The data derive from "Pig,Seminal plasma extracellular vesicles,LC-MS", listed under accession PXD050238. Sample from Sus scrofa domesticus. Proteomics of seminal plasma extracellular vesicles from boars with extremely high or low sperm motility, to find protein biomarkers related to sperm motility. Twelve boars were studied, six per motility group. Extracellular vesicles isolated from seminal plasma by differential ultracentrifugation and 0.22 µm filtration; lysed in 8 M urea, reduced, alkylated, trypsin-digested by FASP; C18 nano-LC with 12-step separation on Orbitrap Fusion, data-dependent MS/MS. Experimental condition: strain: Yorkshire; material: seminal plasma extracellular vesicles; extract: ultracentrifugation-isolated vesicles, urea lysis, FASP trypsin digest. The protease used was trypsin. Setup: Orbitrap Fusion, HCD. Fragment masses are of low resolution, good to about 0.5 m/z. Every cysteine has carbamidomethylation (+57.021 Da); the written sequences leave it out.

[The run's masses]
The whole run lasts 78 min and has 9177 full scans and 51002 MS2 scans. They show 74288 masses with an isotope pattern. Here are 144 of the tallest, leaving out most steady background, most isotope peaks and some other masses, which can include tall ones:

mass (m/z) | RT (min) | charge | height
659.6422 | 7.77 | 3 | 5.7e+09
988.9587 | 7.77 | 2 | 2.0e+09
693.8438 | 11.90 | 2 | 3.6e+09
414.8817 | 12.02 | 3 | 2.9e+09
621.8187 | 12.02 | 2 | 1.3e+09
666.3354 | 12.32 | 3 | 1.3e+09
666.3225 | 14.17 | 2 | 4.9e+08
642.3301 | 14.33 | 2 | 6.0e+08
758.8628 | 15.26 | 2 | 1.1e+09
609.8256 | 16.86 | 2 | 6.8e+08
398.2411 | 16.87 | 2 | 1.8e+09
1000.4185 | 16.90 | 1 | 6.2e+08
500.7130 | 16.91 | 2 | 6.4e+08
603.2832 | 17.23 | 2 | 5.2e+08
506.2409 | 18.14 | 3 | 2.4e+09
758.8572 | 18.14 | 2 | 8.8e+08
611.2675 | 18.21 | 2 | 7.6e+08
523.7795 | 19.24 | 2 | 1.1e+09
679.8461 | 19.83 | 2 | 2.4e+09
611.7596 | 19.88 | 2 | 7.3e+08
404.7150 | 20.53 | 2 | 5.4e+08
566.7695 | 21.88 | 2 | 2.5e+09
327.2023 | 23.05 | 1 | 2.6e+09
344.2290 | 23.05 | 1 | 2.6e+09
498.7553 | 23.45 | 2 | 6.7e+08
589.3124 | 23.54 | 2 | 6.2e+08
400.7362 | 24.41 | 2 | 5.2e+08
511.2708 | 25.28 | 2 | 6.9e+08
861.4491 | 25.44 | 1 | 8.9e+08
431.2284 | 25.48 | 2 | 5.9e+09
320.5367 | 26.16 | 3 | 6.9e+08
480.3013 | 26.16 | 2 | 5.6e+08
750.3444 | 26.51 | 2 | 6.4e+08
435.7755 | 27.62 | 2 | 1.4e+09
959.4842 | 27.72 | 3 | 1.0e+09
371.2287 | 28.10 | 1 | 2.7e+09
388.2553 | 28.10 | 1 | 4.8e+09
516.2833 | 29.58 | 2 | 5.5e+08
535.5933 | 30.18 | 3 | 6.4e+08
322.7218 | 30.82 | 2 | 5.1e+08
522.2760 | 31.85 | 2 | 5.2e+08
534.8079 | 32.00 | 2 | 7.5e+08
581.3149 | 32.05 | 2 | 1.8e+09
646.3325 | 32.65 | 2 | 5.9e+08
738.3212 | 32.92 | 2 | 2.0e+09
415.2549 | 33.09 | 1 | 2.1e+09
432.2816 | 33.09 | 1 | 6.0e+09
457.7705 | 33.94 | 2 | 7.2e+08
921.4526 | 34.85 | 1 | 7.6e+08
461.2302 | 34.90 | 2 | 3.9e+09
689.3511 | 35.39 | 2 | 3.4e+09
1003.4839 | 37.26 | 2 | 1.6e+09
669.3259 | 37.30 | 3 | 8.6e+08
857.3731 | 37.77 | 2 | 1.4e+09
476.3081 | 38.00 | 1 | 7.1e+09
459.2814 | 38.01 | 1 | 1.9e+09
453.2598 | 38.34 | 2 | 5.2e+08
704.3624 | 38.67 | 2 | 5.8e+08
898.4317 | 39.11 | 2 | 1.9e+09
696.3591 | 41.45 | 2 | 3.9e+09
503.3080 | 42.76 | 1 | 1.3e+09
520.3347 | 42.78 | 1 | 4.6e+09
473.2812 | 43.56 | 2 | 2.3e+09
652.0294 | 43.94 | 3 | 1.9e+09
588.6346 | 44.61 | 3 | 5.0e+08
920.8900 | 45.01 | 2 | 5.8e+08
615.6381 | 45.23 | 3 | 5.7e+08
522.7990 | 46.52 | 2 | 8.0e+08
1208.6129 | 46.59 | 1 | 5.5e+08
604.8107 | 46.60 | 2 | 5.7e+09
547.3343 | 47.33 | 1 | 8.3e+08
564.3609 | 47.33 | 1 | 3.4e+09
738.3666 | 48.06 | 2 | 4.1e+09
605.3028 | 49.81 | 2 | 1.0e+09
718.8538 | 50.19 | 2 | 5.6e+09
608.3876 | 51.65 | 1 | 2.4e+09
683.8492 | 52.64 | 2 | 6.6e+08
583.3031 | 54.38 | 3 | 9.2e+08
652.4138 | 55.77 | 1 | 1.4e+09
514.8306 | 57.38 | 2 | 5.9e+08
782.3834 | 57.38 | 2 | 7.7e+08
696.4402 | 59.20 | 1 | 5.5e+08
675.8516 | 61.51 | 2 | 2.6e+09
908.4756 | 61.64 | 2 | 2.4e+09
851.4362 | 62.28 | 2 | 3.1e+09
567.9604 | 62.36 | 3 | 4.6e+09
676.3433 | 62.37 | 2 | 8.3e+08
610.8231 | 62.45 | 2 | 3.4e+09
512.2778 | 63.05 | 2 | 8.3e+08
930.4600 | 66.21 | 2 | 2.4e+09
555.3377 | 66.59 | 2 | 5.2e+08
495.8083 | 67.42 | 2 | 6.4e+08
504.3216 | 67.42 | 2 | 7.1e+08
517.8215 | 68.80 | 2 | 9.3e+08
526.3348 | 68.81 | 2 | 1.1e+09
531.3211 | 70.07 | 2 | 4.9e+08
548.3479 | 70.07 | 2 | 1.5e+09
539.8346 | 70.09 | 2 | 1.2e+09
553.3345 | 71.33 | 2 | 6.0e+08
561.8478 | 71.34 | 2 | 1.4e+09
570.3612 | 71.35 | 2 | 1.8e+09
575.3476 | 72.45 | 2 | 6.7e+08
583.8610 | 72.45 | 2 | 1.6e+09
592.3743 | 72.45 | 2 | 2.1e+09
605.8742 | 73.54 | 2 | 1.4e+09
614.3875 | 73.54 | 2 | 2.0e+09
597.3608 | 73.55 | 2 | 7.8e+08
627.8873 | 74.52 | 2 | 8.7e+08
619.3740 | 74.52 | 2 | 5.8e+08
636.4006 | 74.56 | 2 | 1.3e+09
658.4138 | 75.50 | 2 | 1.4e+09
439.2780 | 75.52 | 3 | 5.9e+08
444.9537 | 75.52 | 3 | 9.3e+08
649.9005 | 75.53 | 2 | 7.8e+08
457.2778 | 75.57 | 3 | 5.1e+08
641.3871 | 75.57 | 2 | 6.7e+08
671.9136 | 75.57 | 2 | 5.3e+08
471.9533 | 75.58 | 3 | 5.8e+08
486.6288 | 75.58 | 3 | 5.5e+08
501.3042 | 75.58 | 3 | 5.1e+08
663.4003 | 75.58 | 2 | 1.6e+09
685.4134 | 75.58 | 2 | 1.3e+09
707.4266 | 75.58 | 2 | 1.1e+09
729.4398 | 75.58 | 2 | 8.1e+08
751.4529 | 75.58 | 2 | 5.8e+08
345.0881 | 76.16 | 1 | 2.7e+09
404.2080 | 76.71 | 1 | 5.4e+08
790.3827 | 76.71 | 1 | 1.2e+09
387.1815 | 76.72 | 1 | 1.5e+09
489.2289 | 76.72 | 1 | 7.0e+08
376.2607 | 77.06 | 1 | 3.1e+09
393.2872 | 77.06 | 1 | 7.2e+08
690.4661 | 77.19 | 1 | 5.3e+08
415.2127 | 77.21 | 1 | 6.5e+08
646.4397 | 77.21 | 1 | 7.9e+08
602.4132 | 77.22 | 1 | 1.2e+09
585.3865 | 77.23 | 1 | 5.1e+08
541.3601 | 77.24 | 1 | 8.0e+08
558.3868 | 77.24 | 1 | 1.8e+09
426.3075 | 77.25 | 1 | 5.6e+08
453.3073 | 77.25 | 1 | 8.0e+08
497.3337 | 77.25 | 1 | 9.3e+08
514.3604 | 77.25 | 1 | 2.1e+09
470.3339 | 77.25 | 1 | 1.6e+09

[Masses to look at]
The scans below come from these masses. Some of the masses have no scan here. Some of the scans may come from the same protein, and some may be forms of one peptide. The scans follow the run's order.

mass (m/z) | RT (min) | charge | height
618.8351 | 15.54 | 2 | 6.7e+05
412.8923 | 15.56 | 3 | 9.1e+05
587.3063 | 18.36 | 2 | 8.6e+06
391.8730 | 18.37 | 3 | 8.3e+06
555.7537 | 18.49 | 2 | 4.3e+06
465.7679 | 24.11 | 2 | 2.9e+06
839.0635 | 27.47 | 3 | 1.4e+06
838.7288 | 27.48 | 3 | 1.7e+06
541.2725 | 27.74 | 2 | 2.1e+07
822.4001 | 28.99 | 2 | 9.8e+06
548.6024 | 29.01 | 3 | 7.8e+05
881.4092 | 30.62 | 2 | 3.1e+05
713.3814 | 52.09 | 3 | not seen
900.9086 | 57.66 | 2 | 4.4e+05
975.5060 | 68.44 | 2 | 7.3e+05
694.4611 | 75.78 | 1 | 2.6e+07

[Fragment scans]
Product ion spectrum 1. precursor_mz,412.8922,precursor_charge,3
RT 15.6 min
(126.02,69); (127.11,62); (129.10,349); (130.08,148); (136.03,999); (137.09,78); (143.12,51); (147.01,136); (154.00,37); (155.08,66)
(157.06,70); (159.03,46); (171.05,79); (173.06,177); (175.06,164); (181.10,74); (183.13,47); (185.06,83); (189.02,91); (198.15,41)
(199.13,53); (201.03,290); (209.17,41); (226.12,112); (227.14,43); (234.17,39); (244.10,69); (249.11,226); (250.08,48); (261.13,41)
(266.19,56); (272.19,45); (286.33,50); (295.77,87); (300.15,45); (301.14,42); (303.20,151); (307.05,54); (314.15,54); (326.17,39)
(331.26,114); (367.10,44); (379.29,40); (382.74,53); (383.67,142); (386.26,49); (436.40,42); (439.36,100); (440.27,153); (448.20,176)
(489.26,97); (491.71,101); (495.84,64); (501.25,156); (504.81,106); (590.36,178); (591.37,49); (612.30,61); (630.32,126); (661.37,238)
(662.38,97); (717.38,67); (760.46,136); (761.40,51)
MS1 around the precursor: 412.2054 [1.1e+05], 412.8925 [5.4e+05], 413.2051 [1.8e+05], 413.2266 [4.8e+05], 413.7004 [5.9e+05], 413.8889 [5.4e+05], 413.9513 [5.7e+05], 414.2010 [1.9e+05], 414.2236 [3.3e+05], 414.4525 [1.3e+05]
Peptide: YLAEVATGEKR (0.85) / none of these (0.15)
From: Tyrosine 3-monooxygenase/tryptophan 5-monooxygenase activation protein gamma (YWHAG, A0A4X1UM41)
Marked peaks:
(126.02,69) n/a; (127.11,62) n/a; (129.10,349) n/a; (130.08,148) n/a; (136.03,999) immonium Y; (137.09,78) n/a; (143.12,51) n/a; (147.01,136) n/a; (154.00,37) n/a; (155.08,66) n/a
(157.06,70) y1-H2O; (159.03,46) n/a; (171.05,79) n/a; (173.06,177) n/a; (175.06,164) y1; (181.10,74) n/a; (183.13,47) n/a; (185.06,83) n/a; (189.02,91) n/a; (198.15,41) n/a
(199.13,53) n/a; (201.03,290) n/a; (209.17,41) n/a; (226.12,112) n/a; (227.14,43) n/a; (234.17,39) n/a; (244.10,69) n/a; (249.11,226) a2; (250.08,48) n/a; (261.13,41) n/a
(266.19,56) n/a; (272.19,45) n/a; (286.33,50) n/a; (295.77,87) y5^2+; (300.15,45) n/a; (301.14,42) n/a; (303.20,151) y2; (307.05,54) n/a; (314.15,54) n/a; (326.17,39) n/a
(331.26,114) y6^2+; (367.10,44) n/a; (379.29,40) n/a; (382.74,53) n/a; (383.67,142) n/a; (386.26,49) n/a; (436.40,42) n/a; (439.36,100) n/a; (440.27,153) n/a; (448.20,176) n/a
(489.26,97) y4; (491.71,101) n/a; (495.84,64) n/a; (501.25,156) n/a; (504.81,106) n/a; (590.36,178) y5; (591.37,49) y5 M+1; (612.30,61) n/a; (630.32,126) n/a; (661.37,238) y6
(662.38,97) y6 M+1; (717.38,67) n/a; (760.46,136) y7; (761.40,51) y7 M+1

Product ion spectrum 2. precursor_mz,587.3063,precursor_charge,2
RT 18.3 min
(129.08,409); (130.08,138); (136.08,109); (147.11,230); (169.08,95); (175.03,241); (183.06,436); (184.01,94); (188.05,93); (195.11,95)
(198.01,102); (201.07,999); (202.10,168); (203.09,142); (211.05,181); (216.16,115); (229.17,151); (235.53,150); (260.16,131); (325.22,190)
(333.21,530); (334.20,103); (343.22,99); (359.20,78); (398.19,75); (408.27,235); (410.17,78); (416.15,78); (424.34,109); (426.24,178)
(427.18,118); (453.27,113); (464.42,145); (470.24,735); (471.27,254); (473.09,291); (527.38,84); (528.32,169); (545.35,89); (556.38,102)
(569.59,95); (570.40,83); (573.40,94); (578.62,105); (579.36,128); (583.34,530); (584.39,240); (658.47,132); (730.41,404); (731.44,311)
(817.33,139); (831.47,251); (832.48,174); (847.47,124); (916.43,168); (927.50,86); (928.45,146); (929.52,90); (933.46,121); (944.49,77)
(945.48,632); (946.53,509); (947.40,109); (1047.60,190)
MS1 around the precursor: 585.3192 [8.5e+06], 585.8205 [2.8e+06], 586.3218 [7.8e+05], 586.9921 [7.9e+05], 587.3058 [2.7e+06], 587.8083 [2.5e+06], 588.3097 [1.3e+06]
Peptide: EVNTFIHGTR (0.99)
From: Angiogenin (ANG, P31346)
Marked peaks:
(129.08,409) n/a; (130.08,138) n/a; (136.08,109) n/a; (147.11,230) n/a; (169.08,95) n/a; (175.03,241) y1; (183.06,436) n/a; (184.01,94) n/a; (188.05,93) n/a; (195.11,95) n/a
(198.01,102) n/a; (201.07,999) a2; (202.10,168) n/a; (203.09,142) n/a; (211.05,181) b2-H2O; (216.16,115) n/a; (229.17,151) b2; (235.53,150) n/a; (260.16,131) n/a; (325.22,190) b3-H2O
(333.21,530) y3; (334.20,103) n/a; (343.22,99) b3; (359.20,78) n/a; (398.19,75) n/a; (408.27,235) n/a; (410.17,78) n/a; (416.15,78) n/a; (424.34,109) n/a; (426.24,178) b4-H2O
(427.18,118) n/a; (453.27,113) y4-NH3; (464.42,145) n/a; (470.24,735) y4; (471.27,254) y4 M+1; (473.09,291) n/a; (527.38,84) n/a; (528.32,169) n/a; (545.35,89) n/a; (556.38,102) n/a
(569.59,95) n/a; (570.40,83) n/a; (573.40,94) n/a; (578.62,105) n/a; (579.36,128) n/a; (583.34,530) y5; (584.39,240) y5 M+1; (658.47,132) n/a; (730.41,404) y6; (731.44,311) n/a
(817.33,139) n/a; (831.47,251) y7; (832.48,174) y7 M+1; (847.47,124) n/a; (916.43,168) n/a; (927.50,86) y8-H2O; (928.45,146) y8-NH3; (929.52,90) y8-NH3 M+1; (933.46,121) n/a; (944.49,77) n/a
(945.48,632) y8; (946.53,509) n/a; (947.40,109) n/a; (1047.60,190) n/a

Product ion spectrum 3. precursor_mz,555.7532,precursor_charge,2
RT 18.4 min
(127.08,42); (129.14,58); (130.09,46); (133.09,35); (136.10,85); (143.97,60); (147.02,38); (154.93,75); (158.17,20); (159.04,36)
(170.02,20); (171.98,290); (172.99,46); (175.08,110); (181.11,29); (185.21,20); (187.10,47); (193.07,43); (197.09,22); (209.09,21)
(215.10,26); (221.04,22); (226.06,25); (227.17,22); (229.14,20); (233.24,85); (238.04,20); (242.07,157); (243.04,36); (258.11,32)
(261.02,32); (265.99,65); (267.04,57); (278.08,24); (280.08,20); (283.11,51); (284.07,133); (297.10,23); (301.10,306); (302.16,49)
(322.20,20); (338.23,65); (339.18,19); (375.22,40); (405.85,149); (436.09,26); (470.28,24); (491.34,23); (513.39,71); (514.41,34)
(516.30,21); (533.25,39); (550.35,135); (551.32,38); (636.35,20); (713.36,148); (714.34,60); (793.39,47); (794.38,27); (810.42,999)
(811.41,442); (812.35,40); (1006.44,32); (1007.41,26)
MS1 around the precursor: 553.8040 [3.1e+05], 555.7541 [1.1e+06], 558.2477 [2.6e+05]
Peptide: NGEPYNNFR (0.99)
From: Angiogenin (ANG, P31346)
Marked peaks:
(127.08,42) n/a; (129.14,58) n/a; (130.09,46) n/a; (133.09,35) n/a; (136.10,85) immonium Y; (143.97,60) n/a; (147.02,38) n/a; (154.93,75) n/a; (158.17,20) n/a; (159.04,36) n/a
(170.02,20) n/a; (171.98,290) b2; (172.99,46) n/a; (175.08,110) y1; (181.11,29) n/a; (185.21,20) n/a; (187.10,47) n/a; (193.07,43) n/a; (197.09,22) n/a; (209.09,21) n/a
(215.10,26) n/a; (221.04,22) n/a; (226.06,25) n/a; (227.17,22) n/a; (229.14,20) n/a; (233.24,85) n/a; (238.04,20) n/a; (242.07,157) n/a; (243.04,36) n/a; (258.11,32) n/a
(261.02,32) n/a; (265.99,65) n/a; (267.04,57) n/a; (278.08,24) n/a; (280.08,20) n/a; (283.11,51) b3-H2O; (284.07,133) b3-NH3; (297.10,23) n/a; (301.10,306) b3; (302.16,49) n/a
(322.20,20) y2; (338.23,65) n/a; (339.18,19) n/a; (375.22,40) n/a; (405.85,149) y6^2+; (436.09,26) y3; (470.28,24) y7^2+; (491.34,23) n/a; (513.39,71) n/a; (514.41,34) n/a
(516.30,21) n/a; (533.25,39) n/a; (550.35,135) y4; (551.32,38) y4 M+1; (636.35,20) n/a; (713.36,148) y5; (714.34,60) y5 M+1; (793.39,47) y6-NH3; (794.38,27) y6-NH3 M+1; (810.42,999) y6
(811.41,442) y6 M+1; (812.35,40) n/a; (1006.44,32) n/a; (1007.41,26) n/a

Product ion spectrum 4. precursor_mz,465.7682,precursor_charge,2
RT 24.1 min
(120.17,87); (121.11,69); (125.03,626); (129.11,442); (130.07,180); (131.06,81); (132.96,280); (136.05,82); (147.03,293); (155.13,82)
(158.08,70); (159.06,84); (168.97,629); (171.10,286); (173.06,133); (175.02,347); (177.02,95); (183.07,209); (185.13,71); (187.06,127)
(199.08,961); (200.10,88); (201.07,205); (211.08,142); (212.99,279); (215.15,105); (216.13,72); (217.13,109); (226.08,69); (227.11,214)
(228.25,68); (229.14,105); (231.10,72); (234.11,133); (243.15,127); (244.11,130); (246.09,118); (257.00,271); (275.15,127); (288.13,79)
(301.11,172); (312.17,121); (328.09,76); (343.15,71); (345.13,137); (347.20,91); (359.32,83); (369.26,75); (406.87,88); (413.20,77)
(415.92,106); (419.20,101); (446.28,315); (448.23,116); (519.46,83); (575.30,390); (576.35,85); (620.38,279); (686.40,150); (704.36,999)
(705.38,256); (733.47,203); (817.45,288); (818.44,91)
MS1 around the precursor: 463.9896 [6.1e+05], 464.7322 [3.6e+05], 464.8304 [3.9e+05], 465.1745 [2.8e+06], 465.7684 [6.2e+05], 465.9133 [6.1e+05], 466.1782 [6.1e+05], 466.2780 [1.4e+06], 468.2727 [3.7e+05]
Peptide: LLEESIAR (0.99)
From: Paralemmin-1 (PALM, Q2MJV8)
Marked peaks:
(120.17,87) n/a; (121.11,69) n/a; (125.03,626) n/a; (129.11,442) n/a; (130.07,180) n/a; (131.06,81) n/a; (132.96,280) n/a; (136.05,82) n/a; (147.03,293) n/a; (155.13,82) n/a
(158.08,70) y1-NH3; (159.06,84) n/a; (168.97,629) n/a; (171.10,286) n/a; (173.06,133) n/a; (175.02,347) y1; (177.02,95) n/a; (183.07,209) n/a; (185.13,71) n/a; (187.06,127) n/a
(199.08,961) a2; (200.10,88) n/a; (201.07,205) n/a; (211.08,142) n/a; (212.99,279) n/a; (215.15,105) n/a; (216.13,72) n/a; (217.13,109) n/a; (226.08,69) n/a; (227.11,214) b2
(228.25,68) n/a; (229.14,105) y2-NH3; (231.10,72) n/a; (234.11,133) n/a; (243.15,127) n/a; (244.11,130) n/a; (246.09,118) y2; (257.00,271) n/a; (275.15,127) n/a; (288.13,79) y5^2+
(301.11,172) n/a; (312.17,121) n/a; (328.09,76) a3; (343.15,71) n/a; (345.13,137) n/a; (347.20,91) n/a; (359.32,83) y3; (369.26,75) n/a; (406.87,88) n/a; (413.20,77) n/a
(415.92,106) n/a; (419.20,101) n/a; (446.28,315) y4; (448.23,116) n/a; (519.46,83) n/a; (575.30,390) y5; (576.35,85) y5 M+1; (620.38,279) n/a; (686.40,150) n/a; (704.36,999) y6
(705.38,256) y6 M+1; (733.47,203) n/a; (817.45,288) y7; (818.44,91) y7 M+1

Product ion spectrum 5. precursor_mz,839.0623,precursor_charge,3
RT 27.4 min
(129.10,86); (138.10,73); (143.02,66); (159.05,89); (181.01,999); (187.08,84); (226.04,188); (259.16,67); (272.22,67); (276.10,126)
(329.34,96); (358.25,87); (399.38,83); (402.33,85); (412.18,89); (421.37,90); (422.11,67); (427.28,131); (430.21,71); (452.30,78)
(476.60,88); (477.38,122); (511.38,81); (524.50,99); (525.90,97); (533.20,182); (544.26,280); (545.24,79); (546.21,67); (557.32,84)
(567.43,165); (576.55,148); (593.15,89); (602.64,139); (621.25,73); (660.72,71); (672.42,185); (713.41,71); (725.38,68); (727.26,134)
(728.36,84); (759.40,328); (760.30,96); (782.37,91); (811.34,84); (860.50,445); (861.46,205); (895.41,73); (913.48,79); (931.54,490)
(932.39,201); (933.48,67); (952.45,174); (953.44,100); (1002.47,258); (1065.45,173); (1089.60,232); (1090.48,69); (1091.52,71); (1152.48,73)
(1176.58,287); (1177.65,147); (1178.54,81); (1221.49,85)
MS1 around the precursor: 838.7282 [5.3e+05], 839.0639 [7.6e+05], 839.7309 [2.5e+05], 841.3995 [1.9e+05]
Peptide: GLGSHDCPQLSSVSSAATSQGGTGPR via the M+1 peak (0.99)
From: Zinc finger CCCH-type containing, antiviral 1 (A0A8D0X691)
Marked peaks:
(129.10,86) n/a; (138.10,73) n/a; (143.02,66) n/a; (159.05,89) n/a; (181.01,999) n/a; (187.08,84) n/a; (226.04,188) n/a; (259.16,67) n/a; (272.22,67) y2; (276.10,126) n/a
(329.34,96) y3; (358.25,87) n/a; (399.38,83) n/a; (402.33,85) n/a; (412.18,89) n/a; (421.37,90) n/a; (422.11,67) n/a; (427.28,131) n/a; (430.21,71) y4; (452.30,78) b5
(476.60,88) n/a; (477.38,122) n/a; (511.38,81) n/a; (524.50,99) n/a; (525.90,97) n/a; (533.20,182) b10^2+; (544.26,280) y6; (545.24,79) y6 M+1; (546.21,67) n/a; (557.32,84) n/a
(567.43,165) b6; (576.55,148) n/a; (593.15,89) n/a; (602.64,139) n/a; (621.25,73) n/a; (660.72,71) n/a; (672.42,185) y7; (713.41,71) b14^2+; (725.38,68) y16^2+; (727.26,134) b7
(728.36,84) n/a; (759.40,328) y8; (760.30,96) y8 M+1; (782.37,91) y24^3+ or y17^2+; (811.34,84) n/a; (860.50,445) y9; (861.46,205) y9 M+1; (895.41,73) n/a; (913.48,79) n/a; (931.54,490) y10
(932.39,201) y10 M+1; (933.48,67) n/a; (952.45,174) b9; (953.44,100) b9 M+1; (1002.47,258) y11; (1065.45,173) b10; (1089.60,232) y12; (1090.48,69) y12 M+1; (1091.52,71) y22-H2O^2+; (1152.48,73) b11
(1176.58,287) y13; (1177.65,147) y13 M+1; (1178.54,81) n/a; (1221.49,85) b12-H2O

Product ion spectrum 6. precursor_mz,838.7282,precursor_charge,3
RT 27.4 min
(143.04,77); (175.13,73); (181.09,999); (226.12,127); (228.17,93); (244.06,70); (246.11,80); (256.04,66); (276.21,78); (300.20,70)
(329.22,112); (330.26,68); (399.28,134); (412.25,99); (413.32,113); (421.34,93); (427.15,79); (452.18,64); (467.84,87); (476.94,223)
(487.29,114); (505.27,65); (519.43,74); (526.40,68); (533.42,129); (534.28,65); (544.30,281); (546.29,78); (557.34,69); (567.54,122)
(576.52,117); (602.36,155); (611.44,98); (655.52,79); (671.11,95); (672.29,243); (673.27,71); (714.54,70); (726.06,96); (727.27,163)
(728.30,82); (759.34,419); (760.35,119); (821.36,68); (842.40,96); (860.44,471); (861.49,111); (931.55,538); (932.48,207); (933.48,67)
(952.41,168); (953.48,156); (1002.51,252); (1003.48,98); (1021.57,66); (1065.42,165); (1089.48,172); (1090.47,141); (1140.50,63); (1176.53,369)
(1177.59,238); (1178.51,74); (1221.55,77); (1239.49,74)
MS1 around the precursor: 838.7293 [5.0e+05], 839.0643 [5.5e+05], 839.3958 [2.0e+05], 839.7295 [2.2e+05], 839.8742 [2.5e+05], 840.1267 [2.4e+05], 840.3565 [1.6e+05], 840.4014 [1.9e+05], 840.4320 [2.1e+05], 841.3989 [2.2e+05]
Peptide: GLGSHDCPQLSSVSSAATSQGGTGPR (0.99)
From: Zinc finger CCCH-type containing, antiviral 1 (A0A8D0X691)
Marked peaks:
(143.04,77) a2; (175.13,73) y1; (181.09,999) n/a; (226.12,127) n/a; (228.17,93) b3; (244.06,70) y5^2+; (246.11,80) n/a; (256.04,66) n/a; (276.21,78) n/a; (300.20,70) n/a
(329.22,112) y3; (330.26,68) n/a; (399.28,134) n/a; (412.25,99) y4-H2O; (413.32,113) n/a; (421.34,93) n/a; (427.15,79) n/a; (452.18,64) b5; (467.84,87) n/a; (476.94,223) b9^2+
(487.29,114) y5; (505.27,65) n/a; (519.43,74) n/a; (526.40,68) y6-H2O; (533.42,129) b10^2+; (534.28,65) n/a; (544.30,281) y6; (546.29,78) n/a; (557.34,69) n/a; (567.54,122) n/a
(576.52,117) n/a; (602.36,155) n/a; (611.44,98) n/a; (655.52,79) n/a; (671.11,95) n/a; (672.29,243) y7; (673.27,71) y7 M+1; (714.54,70) n/a; (726.06,96) n/a; (727.27,163) b7
(728.30,82) b7 M+1; (759.34,419) y8; (760.35,119) y8 M+1; (821.36,68) n/a; (842.40,96) y9-H2O; (860.44,471) y9; (861.49,111) y9 M+1; (931.55,538) y10; (932.48,207) y10 M+1; (933.48,67) n/a
(952.41,168) b9; (953.48,156) n/a; (1002.51,252) y11; (1003.48,98) y11 M+1; (1021.57,66) n/a; (1065.42,165) b10; (1089.48,172) y12; (1090.47,141) y12 M+1; (1140.50,63) n/a; (1176.53,369) y13
(1177.59,238) y13 M+1; (1178.51,74) n/a; (1221.55,77) b12-H2O; (1239.49,74) b12

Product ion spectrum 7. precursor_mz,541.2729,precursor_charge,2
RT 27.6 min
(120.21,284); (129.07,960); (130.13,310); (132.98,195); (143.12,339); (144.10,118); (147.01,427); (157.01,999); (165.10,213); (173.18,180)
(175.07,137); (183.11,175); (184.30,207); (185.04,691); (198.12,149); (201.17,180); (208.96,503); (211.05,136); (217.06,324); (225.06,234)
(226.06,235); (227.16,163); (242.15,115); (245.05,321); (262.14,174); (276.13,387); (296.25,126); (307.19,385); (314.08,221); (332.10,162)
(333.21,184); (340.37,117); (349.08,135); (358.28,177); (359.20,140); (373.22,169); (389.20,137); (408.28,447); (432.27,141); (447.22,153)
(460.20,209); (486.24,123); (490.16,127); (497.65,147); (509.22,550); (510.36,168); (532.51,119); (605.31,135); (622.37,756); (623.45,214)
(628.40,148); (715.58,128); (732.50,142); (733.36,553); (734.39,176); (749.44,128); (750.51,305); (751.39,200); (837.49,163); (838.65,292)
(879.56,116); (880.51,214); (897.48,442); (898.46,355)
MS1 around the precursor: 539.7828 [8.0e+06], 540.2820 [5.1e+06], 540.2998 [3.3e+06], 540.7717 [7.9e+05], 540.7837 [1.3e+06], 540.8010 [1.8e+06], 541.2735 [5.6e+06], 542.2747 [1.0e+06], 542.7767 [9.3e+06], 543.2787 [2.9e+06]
Peptide: SPFQITTCK (0.99)
From: Angiogenin (ANG, P31346)
Marked peaks:
(120.21,284) immonium F; (129.07,960) y1-H2O; (130.13,310) n/a; (132.98,195) n/a; (143.12,339) n/a; (144.10,118) n/a; (147.01,427) y1; (157.01,999) a2; (165.10,213) n/a; (173.18,180) n/a
(175.07,137) n/a; (183.11,175) n/a; (184.30,207) n/a; (185.04,691) b2; (198.12,149) n/a; (201.17,180) n/a; (208.96,503) n/a; (211.05,136) n/a; (217.06,324) n/a; (225.06,234) n/a
(226.06,235) n/a; (227.16,163) n/a; (242.15,115) n/a; (245.05,321) n/a; (262.14,174) n/a; (276.13,387) n/a; (296.25,126) n/a; (307.19,385) y2; (314.08,221) b3-H2O; (332.10,162) b3
(333.21,184) n/a; (340.37,117) n/a; (349.08,135) n/a; (358.28,177) n/a; (359.20,140) n/a; (373.22,169) n/a; (389.20,137) n/a; (408.28,447) y3; (432.27,141) n/a; (447.22,153) n/a
(460.20,209) b4; (486.24,123) n/a; (490.16,127) n/a; (497.65,147) n/a; (509.22,550) y4; (510.36,168) y4 M+1; (532.51,119) parent-H2O^2+; (605.31,135) y5-NH3; (622.37,756) y5; (623.45,214) y5 M+1
(628.40,148) n/a; (715.58,128) n/a; (732.50,142) n/a; (733.36,553) n/a; (734.39,176) n/a; (749.44,128) n/a; (750.51,305) y6; (751.39,200) n/a; (837.49,163) n/a; (838.65,292) n/a
(879.56,116) n/a; (880.51,214) n/a; (897.48,442) y7; (898.46,355) n/a

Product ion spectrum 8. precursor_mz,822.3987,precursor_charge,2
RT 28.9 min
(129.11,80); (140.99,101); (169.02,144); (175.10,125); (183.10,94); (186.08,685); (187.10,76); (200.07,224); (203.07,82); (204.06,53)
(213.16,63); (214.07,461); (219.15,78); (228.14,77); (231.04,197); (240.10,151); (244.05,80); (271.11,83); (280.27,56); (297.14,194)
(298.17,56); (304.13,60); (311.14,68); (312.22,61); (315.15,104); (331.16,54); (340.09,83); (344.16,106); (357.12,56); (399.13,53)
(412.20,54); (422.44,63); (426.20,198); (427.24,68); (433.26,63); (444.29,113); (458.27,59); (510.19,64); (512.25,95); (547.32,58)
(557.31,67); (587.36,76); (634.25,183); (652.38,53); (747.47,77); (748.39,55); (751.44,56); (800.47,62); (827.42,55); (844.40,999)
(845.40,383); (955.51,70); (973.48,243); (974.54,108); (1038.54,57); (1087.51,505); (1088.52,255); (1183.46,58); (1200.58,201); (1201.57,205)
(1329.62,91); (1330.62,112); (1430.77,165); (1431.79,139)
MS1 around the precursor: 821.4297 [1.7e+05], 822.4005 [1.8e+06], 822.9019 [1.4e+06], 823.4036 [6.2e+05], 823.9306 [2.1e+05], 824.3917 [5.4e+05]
Peptide: NVTELNEPLSNEER (0.99)
From: Tyrosine 3-monooxygenase/tryptophan 5-monooxygenase activation protein gamma (YWHAG, A0A4X1UM41)
Marked peaks:
(129.11,80) n/a; (140.99,101) n/a; (169.02,144) n/a; (175.10,125) y1; (183.10,94) n/a; (186.08,685) a2; (187.10,76) n/a; (200.07,224) n/a; (203.07,82) n/a; (204.06,53) n/a
(213.16,63) n/a; (214.07,461) b2; (219.15,78) n/a; (228.14,77) n/a; (231.04,197) n/a; (240.10,151) n/a; (244.05,80) n/a; (271.11,83) n/a; (280.27,56) n/a; (297.14,194) b3-H2O
(298.17,56) n/a; (304.13,60) y2; (311.14,68) n/a; (312.22,61) n/a; (315.15,104) b3; (331.16,54) n/a; (340.09,83) n/a; (344.16,106) n/a; (357.12,56) n/a; (399.13,53) n/a
(412.20,54) n/a; (422.44,63) n/a; (426.20,198) b4-H2O; (427.24,68) n/a; (433.26,63) y3; (444.29,113) b4; (458.27,59) n/a; (510.19,64) n/a; (512.25,95) n/a; (547.32,58) y4
(557.31,67) b5; (587.36,76) n/a; (634.25,183) y5; (652.38,53) n/a; (747.47,77) y6; (748.39,55) n/a; (751.44,56) n/a; (800.47,62) b7; (827.42,55) y7-NH3; (844.40,999) y7
(845.40,383) y7 M+1; (955.51,70) y8-H2O; (973.48,243) y8; (974.54,108) y8 M+1; (1038.54,57) n/a; (1087.51,505) y9; (1088.52,255) y9 M+1; (1183.46,58) n/a; (1200.58,201) y10; (1201.57,205) n/a
(1329.62,91) y11; (1330.62,112) n/a; (1430.77,165) y12; (1431.79,139) y12 M+1

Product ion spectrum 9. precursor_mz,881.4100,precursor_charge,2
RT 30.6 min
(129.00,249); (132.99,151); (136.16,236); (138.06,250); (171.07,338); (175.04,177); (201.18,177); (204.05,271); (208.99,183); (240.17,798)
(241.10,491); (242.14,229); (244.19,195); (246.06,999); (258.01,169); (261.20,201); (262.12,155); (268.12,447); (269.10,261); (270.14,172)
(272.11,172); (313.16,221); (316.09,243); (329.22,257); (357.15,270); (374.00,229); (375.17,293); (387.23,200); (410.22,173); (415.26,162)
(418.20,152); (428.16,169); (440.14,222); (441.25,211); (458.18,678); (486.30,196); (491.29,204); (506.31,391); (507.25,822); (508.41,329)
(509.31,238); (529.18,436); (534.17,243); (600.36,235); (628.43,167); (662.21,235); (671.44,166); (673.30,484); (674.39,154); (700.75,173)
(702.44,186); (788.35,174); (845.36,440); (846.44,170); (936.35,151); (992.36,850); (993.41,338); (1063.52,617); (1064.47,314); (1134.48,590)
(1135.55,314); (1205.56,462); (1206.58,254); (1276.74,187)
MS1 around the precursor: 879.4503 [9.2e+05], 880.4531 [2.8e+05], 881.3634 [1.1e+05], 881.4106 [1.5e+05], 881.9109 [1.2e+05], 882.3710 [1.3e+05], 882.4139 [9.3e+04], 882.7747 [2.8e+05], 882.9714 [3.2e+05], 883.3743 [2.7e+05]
Peptide: VAEDAAAAAFGN[Deamidated]GSAPDAR (0.98)
From: Zinc finger CCCH-type containing, antiviral 1 (A0A8D0X691)
Marked peaks:
(129.00,249) n/a; (132.99,151) n/a; (136.16,236) n/a; (138.06,250) n/a; (171.07,338) b2; (175.04,177) y1; (201.18,177) n/a; (204.05,271) n/a; (208.99,183) n/a; (240.17,798) n/a
(241.10,491) n/a; (242.14,229) n/a; (244.19,195) n/a; (246.06,999) y2; (258.01,169) n/a; (261.20,201) n/a; (262.12,155) n/a; (268.12,447) n/a; (269.10,261) n/a; (270.14,172) n/a
(272.11,172) a3; (313.16,221) n/a; (316.09,243) n/a; (329.22,257) n/a; (357.15,270) n/a; (374.00,229) n/a; (375.17,293) n/a; (387.23,200) a4; (410.22,173) n/a; (415.26,162) b4
(418.20,152) n/a; (428.16,169) n/a; (440.14,222) y4-H2O; (441.25,211) n/a; (458.18,678) y4; (486.30,196) b5; (491.29,204) n/a; (506.31,391) n/a; (507.25,822) n/a; (508.41,329) n/a
(509.31,238) n/a; (529.18,436) y5; (534.17,243) n/a; (600.36,235) a7; (628.43,167) n/a; (662.21,235) n/a; (671.44,166) n/a; (673.30,484) y7; (674.39,154) n/a; (700.75,173) n/a
(702.44,186) n/a; (788.35,174) y8; (845.36,440) y9; (846.44,170) y9 M+1; (936.35,151) n/a; (992.36,850) y10; (993.41,338) y10 M+1; (1063.52,617) y11; (1064.47,314) y11 M+1; (1134.48,590) y12
(1135.55,314) y12 M+1; (1205.56,462) y13; (1206.58,254) y13 M+1; (1276.74,187) n/a

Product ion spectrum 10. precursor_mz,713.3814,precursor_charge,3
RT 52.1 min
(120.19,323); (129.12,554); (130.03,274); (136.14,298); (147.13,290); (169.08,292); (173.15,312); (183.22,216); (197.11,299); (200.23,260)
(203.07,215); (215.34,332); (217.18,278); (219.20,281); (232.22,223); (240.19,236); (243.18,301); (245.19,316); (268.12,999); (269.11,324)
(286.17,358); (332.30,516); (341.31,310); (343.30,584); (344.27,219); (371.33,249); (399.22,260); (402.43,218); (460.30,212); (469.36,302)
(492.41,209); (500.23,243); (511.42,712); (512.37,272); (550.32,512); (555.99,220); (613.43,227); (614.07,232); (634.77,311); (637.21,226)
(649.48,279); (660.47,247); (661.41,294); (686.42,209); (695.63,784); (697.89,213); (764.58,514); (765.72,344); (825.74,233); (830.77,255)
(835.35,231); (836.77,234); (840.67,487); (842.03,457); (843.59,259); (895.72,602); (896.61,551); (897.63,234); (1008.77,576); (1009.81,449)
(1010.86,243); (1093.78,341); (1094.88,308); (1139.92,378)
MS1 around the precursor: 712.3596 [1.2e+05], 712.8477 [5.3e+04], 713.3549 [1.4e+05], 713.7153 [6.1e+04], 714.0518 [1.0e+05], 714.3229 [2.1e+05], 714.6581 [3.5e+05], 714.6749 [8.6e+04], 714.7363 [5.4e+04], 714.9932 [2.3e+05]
Peptide: LEKEIEELENADTLPAPVK (0.99)
From: Paralemmin-1 (PALM, Q2MJV8)
Marked peaks:
(120.19,323) n/a; (129.12,554) y1-H2O; (130.03,274) n/a; (136.14,298) n/a; (147.13,290) y1; (169.08,292) n/a; (173.15,312) n/a; (183.22,216) n/a; (197.11,299) n/a; (200.23,260) n/a
(203.07,215) n/a; (215.34,332) a2; (217.18,278) n/a; (219.20,281) n/a; (232.22,223) n/a; (240.19,236) n/a; (243.18,301) b2; (245.19,316) n/a; (268.12,999) n/a; (269.11,324) n/a
(286.17,358) n/a; (332.30,516) n/a; (341.31,310) n/a; (343.30,584) y3; (344.27,219) n/a; (371.33,249) b3; (399.22,260) n/a; (402.43,218) n/a; (460.30,212) n/a; (469.36,302) n/a
(492.41,209) n/a; (500.23,243) b4; (511.42,712) y5; (512.37,272) y5 M+1; (550.32,512) n/a; (555.99,220) n/a; (613.43,227) b5; (614.07,232) n/a; (634.77,311) y12^2+; (637.21,226) n/a
(649.48,279) n/a; (660.47,247) n/a; (661.41,294) n/a; (686.42,209) n/a; (695.63,784) n/a; (697.89,213) n/a; (764.58,514) n/a; (765.72,344) n/a; (825.74,233) n/a; (830.77,255) n/a
(835.35,231) n/a; (836.77,234) n/a; (840.67,487) y8; (842.03,457) n/a; (843.59,259) a7; (895.72,602) n/a; (896.61,551) n/a; (897.63,234) n/a; (1008.77,576) n/a; (1009.81,449) n/a
(1010.86,243) n/a; (1093.78,341) n/a; (1094.88,308) n/a; (1139.92,378) n/a

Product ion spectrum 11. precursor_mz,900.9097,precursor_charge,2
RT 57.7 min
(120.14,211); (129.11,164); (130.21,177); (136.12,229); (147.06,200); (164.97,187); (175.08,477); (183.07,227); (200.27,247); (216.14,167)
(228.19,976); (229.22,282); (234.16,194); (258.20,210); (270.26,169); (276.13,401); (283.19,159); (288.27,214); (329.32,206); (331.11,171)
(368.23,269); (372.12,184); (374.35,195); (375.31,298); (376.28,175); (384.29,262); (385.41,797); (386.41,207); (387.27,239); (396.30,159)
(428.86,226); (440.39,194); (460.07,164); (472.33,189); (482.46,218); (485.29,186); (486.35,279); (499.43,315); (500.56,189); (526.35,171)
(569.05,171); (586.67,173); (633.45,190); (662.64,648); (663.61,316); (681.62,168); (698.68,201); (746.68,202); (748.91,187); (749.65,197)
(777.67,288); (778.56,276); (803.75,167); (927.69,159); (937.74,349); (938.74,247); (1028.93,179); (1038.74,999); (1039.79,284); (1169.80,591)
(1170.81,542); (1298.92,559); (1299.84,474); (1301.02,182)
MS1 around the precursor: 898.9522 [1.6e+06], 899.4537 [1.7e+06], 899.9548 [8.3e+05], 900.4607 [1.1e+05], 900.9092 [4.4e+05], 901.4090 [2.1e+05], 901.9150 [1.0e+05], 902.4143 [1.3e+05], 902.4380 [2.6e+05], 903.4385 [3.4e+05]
Peptide: LNFQEMTCDYNPIR (0.99)
From: Zinc finger CCCH-type containing, antiviral 1 (A0A8D0X691)
Marked peaks:
(120.14,211) immonium F; (129.11,164) n/a; (130.21,177) n/a; (136.12,229) n/a; (147.06,200) n/a; (164.97,187) n/a; (175.08,477) y1; (183.07,227) n/a; (200.27,247) a2; (216.14,167) n/a
(228.19,976) b2; (229.22,282) n/a; (234.16,194) n/a; (258.20,210) n/a; (270.26,169) n/a; (276.13,401) n/a; (283.19,159) n/a; (288.27,214) y2; (329.32,206) n/a; (331.11,171) n/a
(368.23,269) n/a; (372.12,184) n/a; (374.35,195) n/a; (375.31,298) b3; (376.28,175) n/a; (384.29,262) n/a; (385.41,797) y3; (386.41,207) y3 M+1; (387.27,239) n/a; (396.30,159) n/a
(428.86,226) n/a; (440.39,194) n/a; (460.07,164) n/a; (472.33,189) n/a; (482.46,218) y4-NH3; (485.29,186) n/a; (486.35,279) b4-NH3; (499.43,315) y4; (500.56,189) n/a; (526.35,171) n/a
(569.05,171) n/a; (586.67,173) n/a; (633.45,190) n/a; (662.64,648) y5; (663.61,316) y5 M+1; (681.62,168) n/a; (698.68,201) n/a; (746.68,202) b6-NH3; (748.91,187) n/a; (749.65,197) n/a
(777.67,288) y6; (778.56,276) n/a; (803.75,167) n/a; (927.69,159) n/a; (937.74,349) y7; (938.74,247) y7 M+1; (1028.93,179) n/a; (1038.74,999) y8; (1039.79,284) y8 M+1; (1169.80,591) y9
(1170.81,542) y9 M+1; (1298.92,559) y10; (1299.84,474) y10 M+1; (1301.02,182) n/a

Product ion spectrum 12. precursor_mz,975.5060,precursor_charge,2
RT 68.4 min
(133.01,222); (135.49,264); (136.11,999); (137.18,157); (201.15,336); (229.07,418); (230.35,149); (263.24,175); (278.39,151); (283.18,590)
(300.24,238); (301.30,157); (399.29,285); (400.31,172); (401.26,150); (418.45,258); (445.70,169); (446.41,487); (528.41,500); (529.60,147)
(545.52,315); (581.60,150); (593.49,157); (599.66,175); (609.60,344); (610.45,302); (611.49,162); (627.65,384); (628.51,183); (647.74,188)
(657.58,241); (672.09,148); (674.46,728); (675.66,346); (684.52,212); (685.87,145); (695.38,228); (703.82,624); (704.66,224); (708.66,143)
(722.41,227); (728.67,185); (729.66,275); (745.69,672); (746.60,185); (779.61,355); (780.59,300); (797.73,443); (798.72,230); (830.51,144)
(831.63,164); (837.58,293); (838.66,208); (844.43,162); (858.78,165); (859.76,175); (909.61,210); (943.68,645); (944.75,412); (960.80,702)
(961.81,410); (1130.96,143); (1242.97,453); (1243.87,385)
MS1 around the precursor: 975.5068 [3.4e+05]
Peptide: no peptide assigned

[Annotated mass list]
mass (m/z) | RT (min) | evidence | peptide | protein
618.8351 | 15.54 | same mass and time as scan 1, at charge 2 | YLAEVATGEKR | YWHAG
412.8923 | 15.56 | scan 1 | YLAEVATGEKR | YWHAG
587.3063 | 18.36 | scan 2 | EVNTFIHGTR | ANG
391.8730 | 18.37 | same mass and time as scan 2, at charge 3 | EVNTFIHGTR | ANG
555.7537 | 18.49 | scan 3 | NGEPYNNFR | ANG
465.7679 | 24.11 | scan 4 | LLEESIAR | PALM
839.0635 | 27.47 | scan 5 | GLGSHDCPQLSSVSSAATSQGGTGPR via the M+1 peak | Zinc finger CCCH-type containing, antiviral 1 (A0A8D0X691)
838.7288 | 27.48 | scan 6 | GLGSHDCPQLSSVSSAATSQGGTGPR | Zinc finger CCCH-type containing, antiviral 1 (A0A8D0X691)
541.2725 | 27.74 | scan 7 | SPFQITTCK | ANG
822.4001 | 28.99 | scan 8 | NVTELNEPLSNEER | YWHAG
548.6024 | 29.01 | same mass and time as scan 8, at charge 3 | NVTELNEPLSNEER | YWHAG
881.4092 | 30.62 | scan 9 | VAEDAAAAAFGN[Deamidated]GSAPDAR | Zinc finger CCCH-type containing, antiviral 1 (A0A8D0X691)
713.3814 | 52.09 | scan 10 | LEKEIEELENADTLPAPVK | PALM
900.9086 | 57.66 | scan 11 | LNFQEMTCDYNPIR | Zinc finger CCCH-type containing, antiviral 1 (A0A8D0X691)
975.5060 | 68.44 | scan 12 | unknown | -
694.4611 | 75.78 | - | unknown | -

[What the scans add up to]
- Scans 1 and 8: 2 peptides of Tyrosine 3-monooxygenase/tryptophan 5-monooxygenase activation protein gamma (YWHAG, A0A4X1UM41). These scans cover residues 29-42 and 133-143 of its 247 residues.
- Scans 2, 3 and 7: 3 peptides of Angiogenin (ANG, P31346). These scans cover residues 65-74, 85-93 and 97-105 of its 147 residues.
- Scans 4 and 10: 2 peptides of Paralemmin-1 (PALM, Q2MJV8). These scans cover residues 83-109 of its 387 residues.
- Scans 5, 6, 9 and 11: 3 peptides of Zinc finger CCCH-type containing, antiviral 1 (A0A8D0X691). These scans cover residues 296-321, 475-493 and 569-582 of its 895 residues.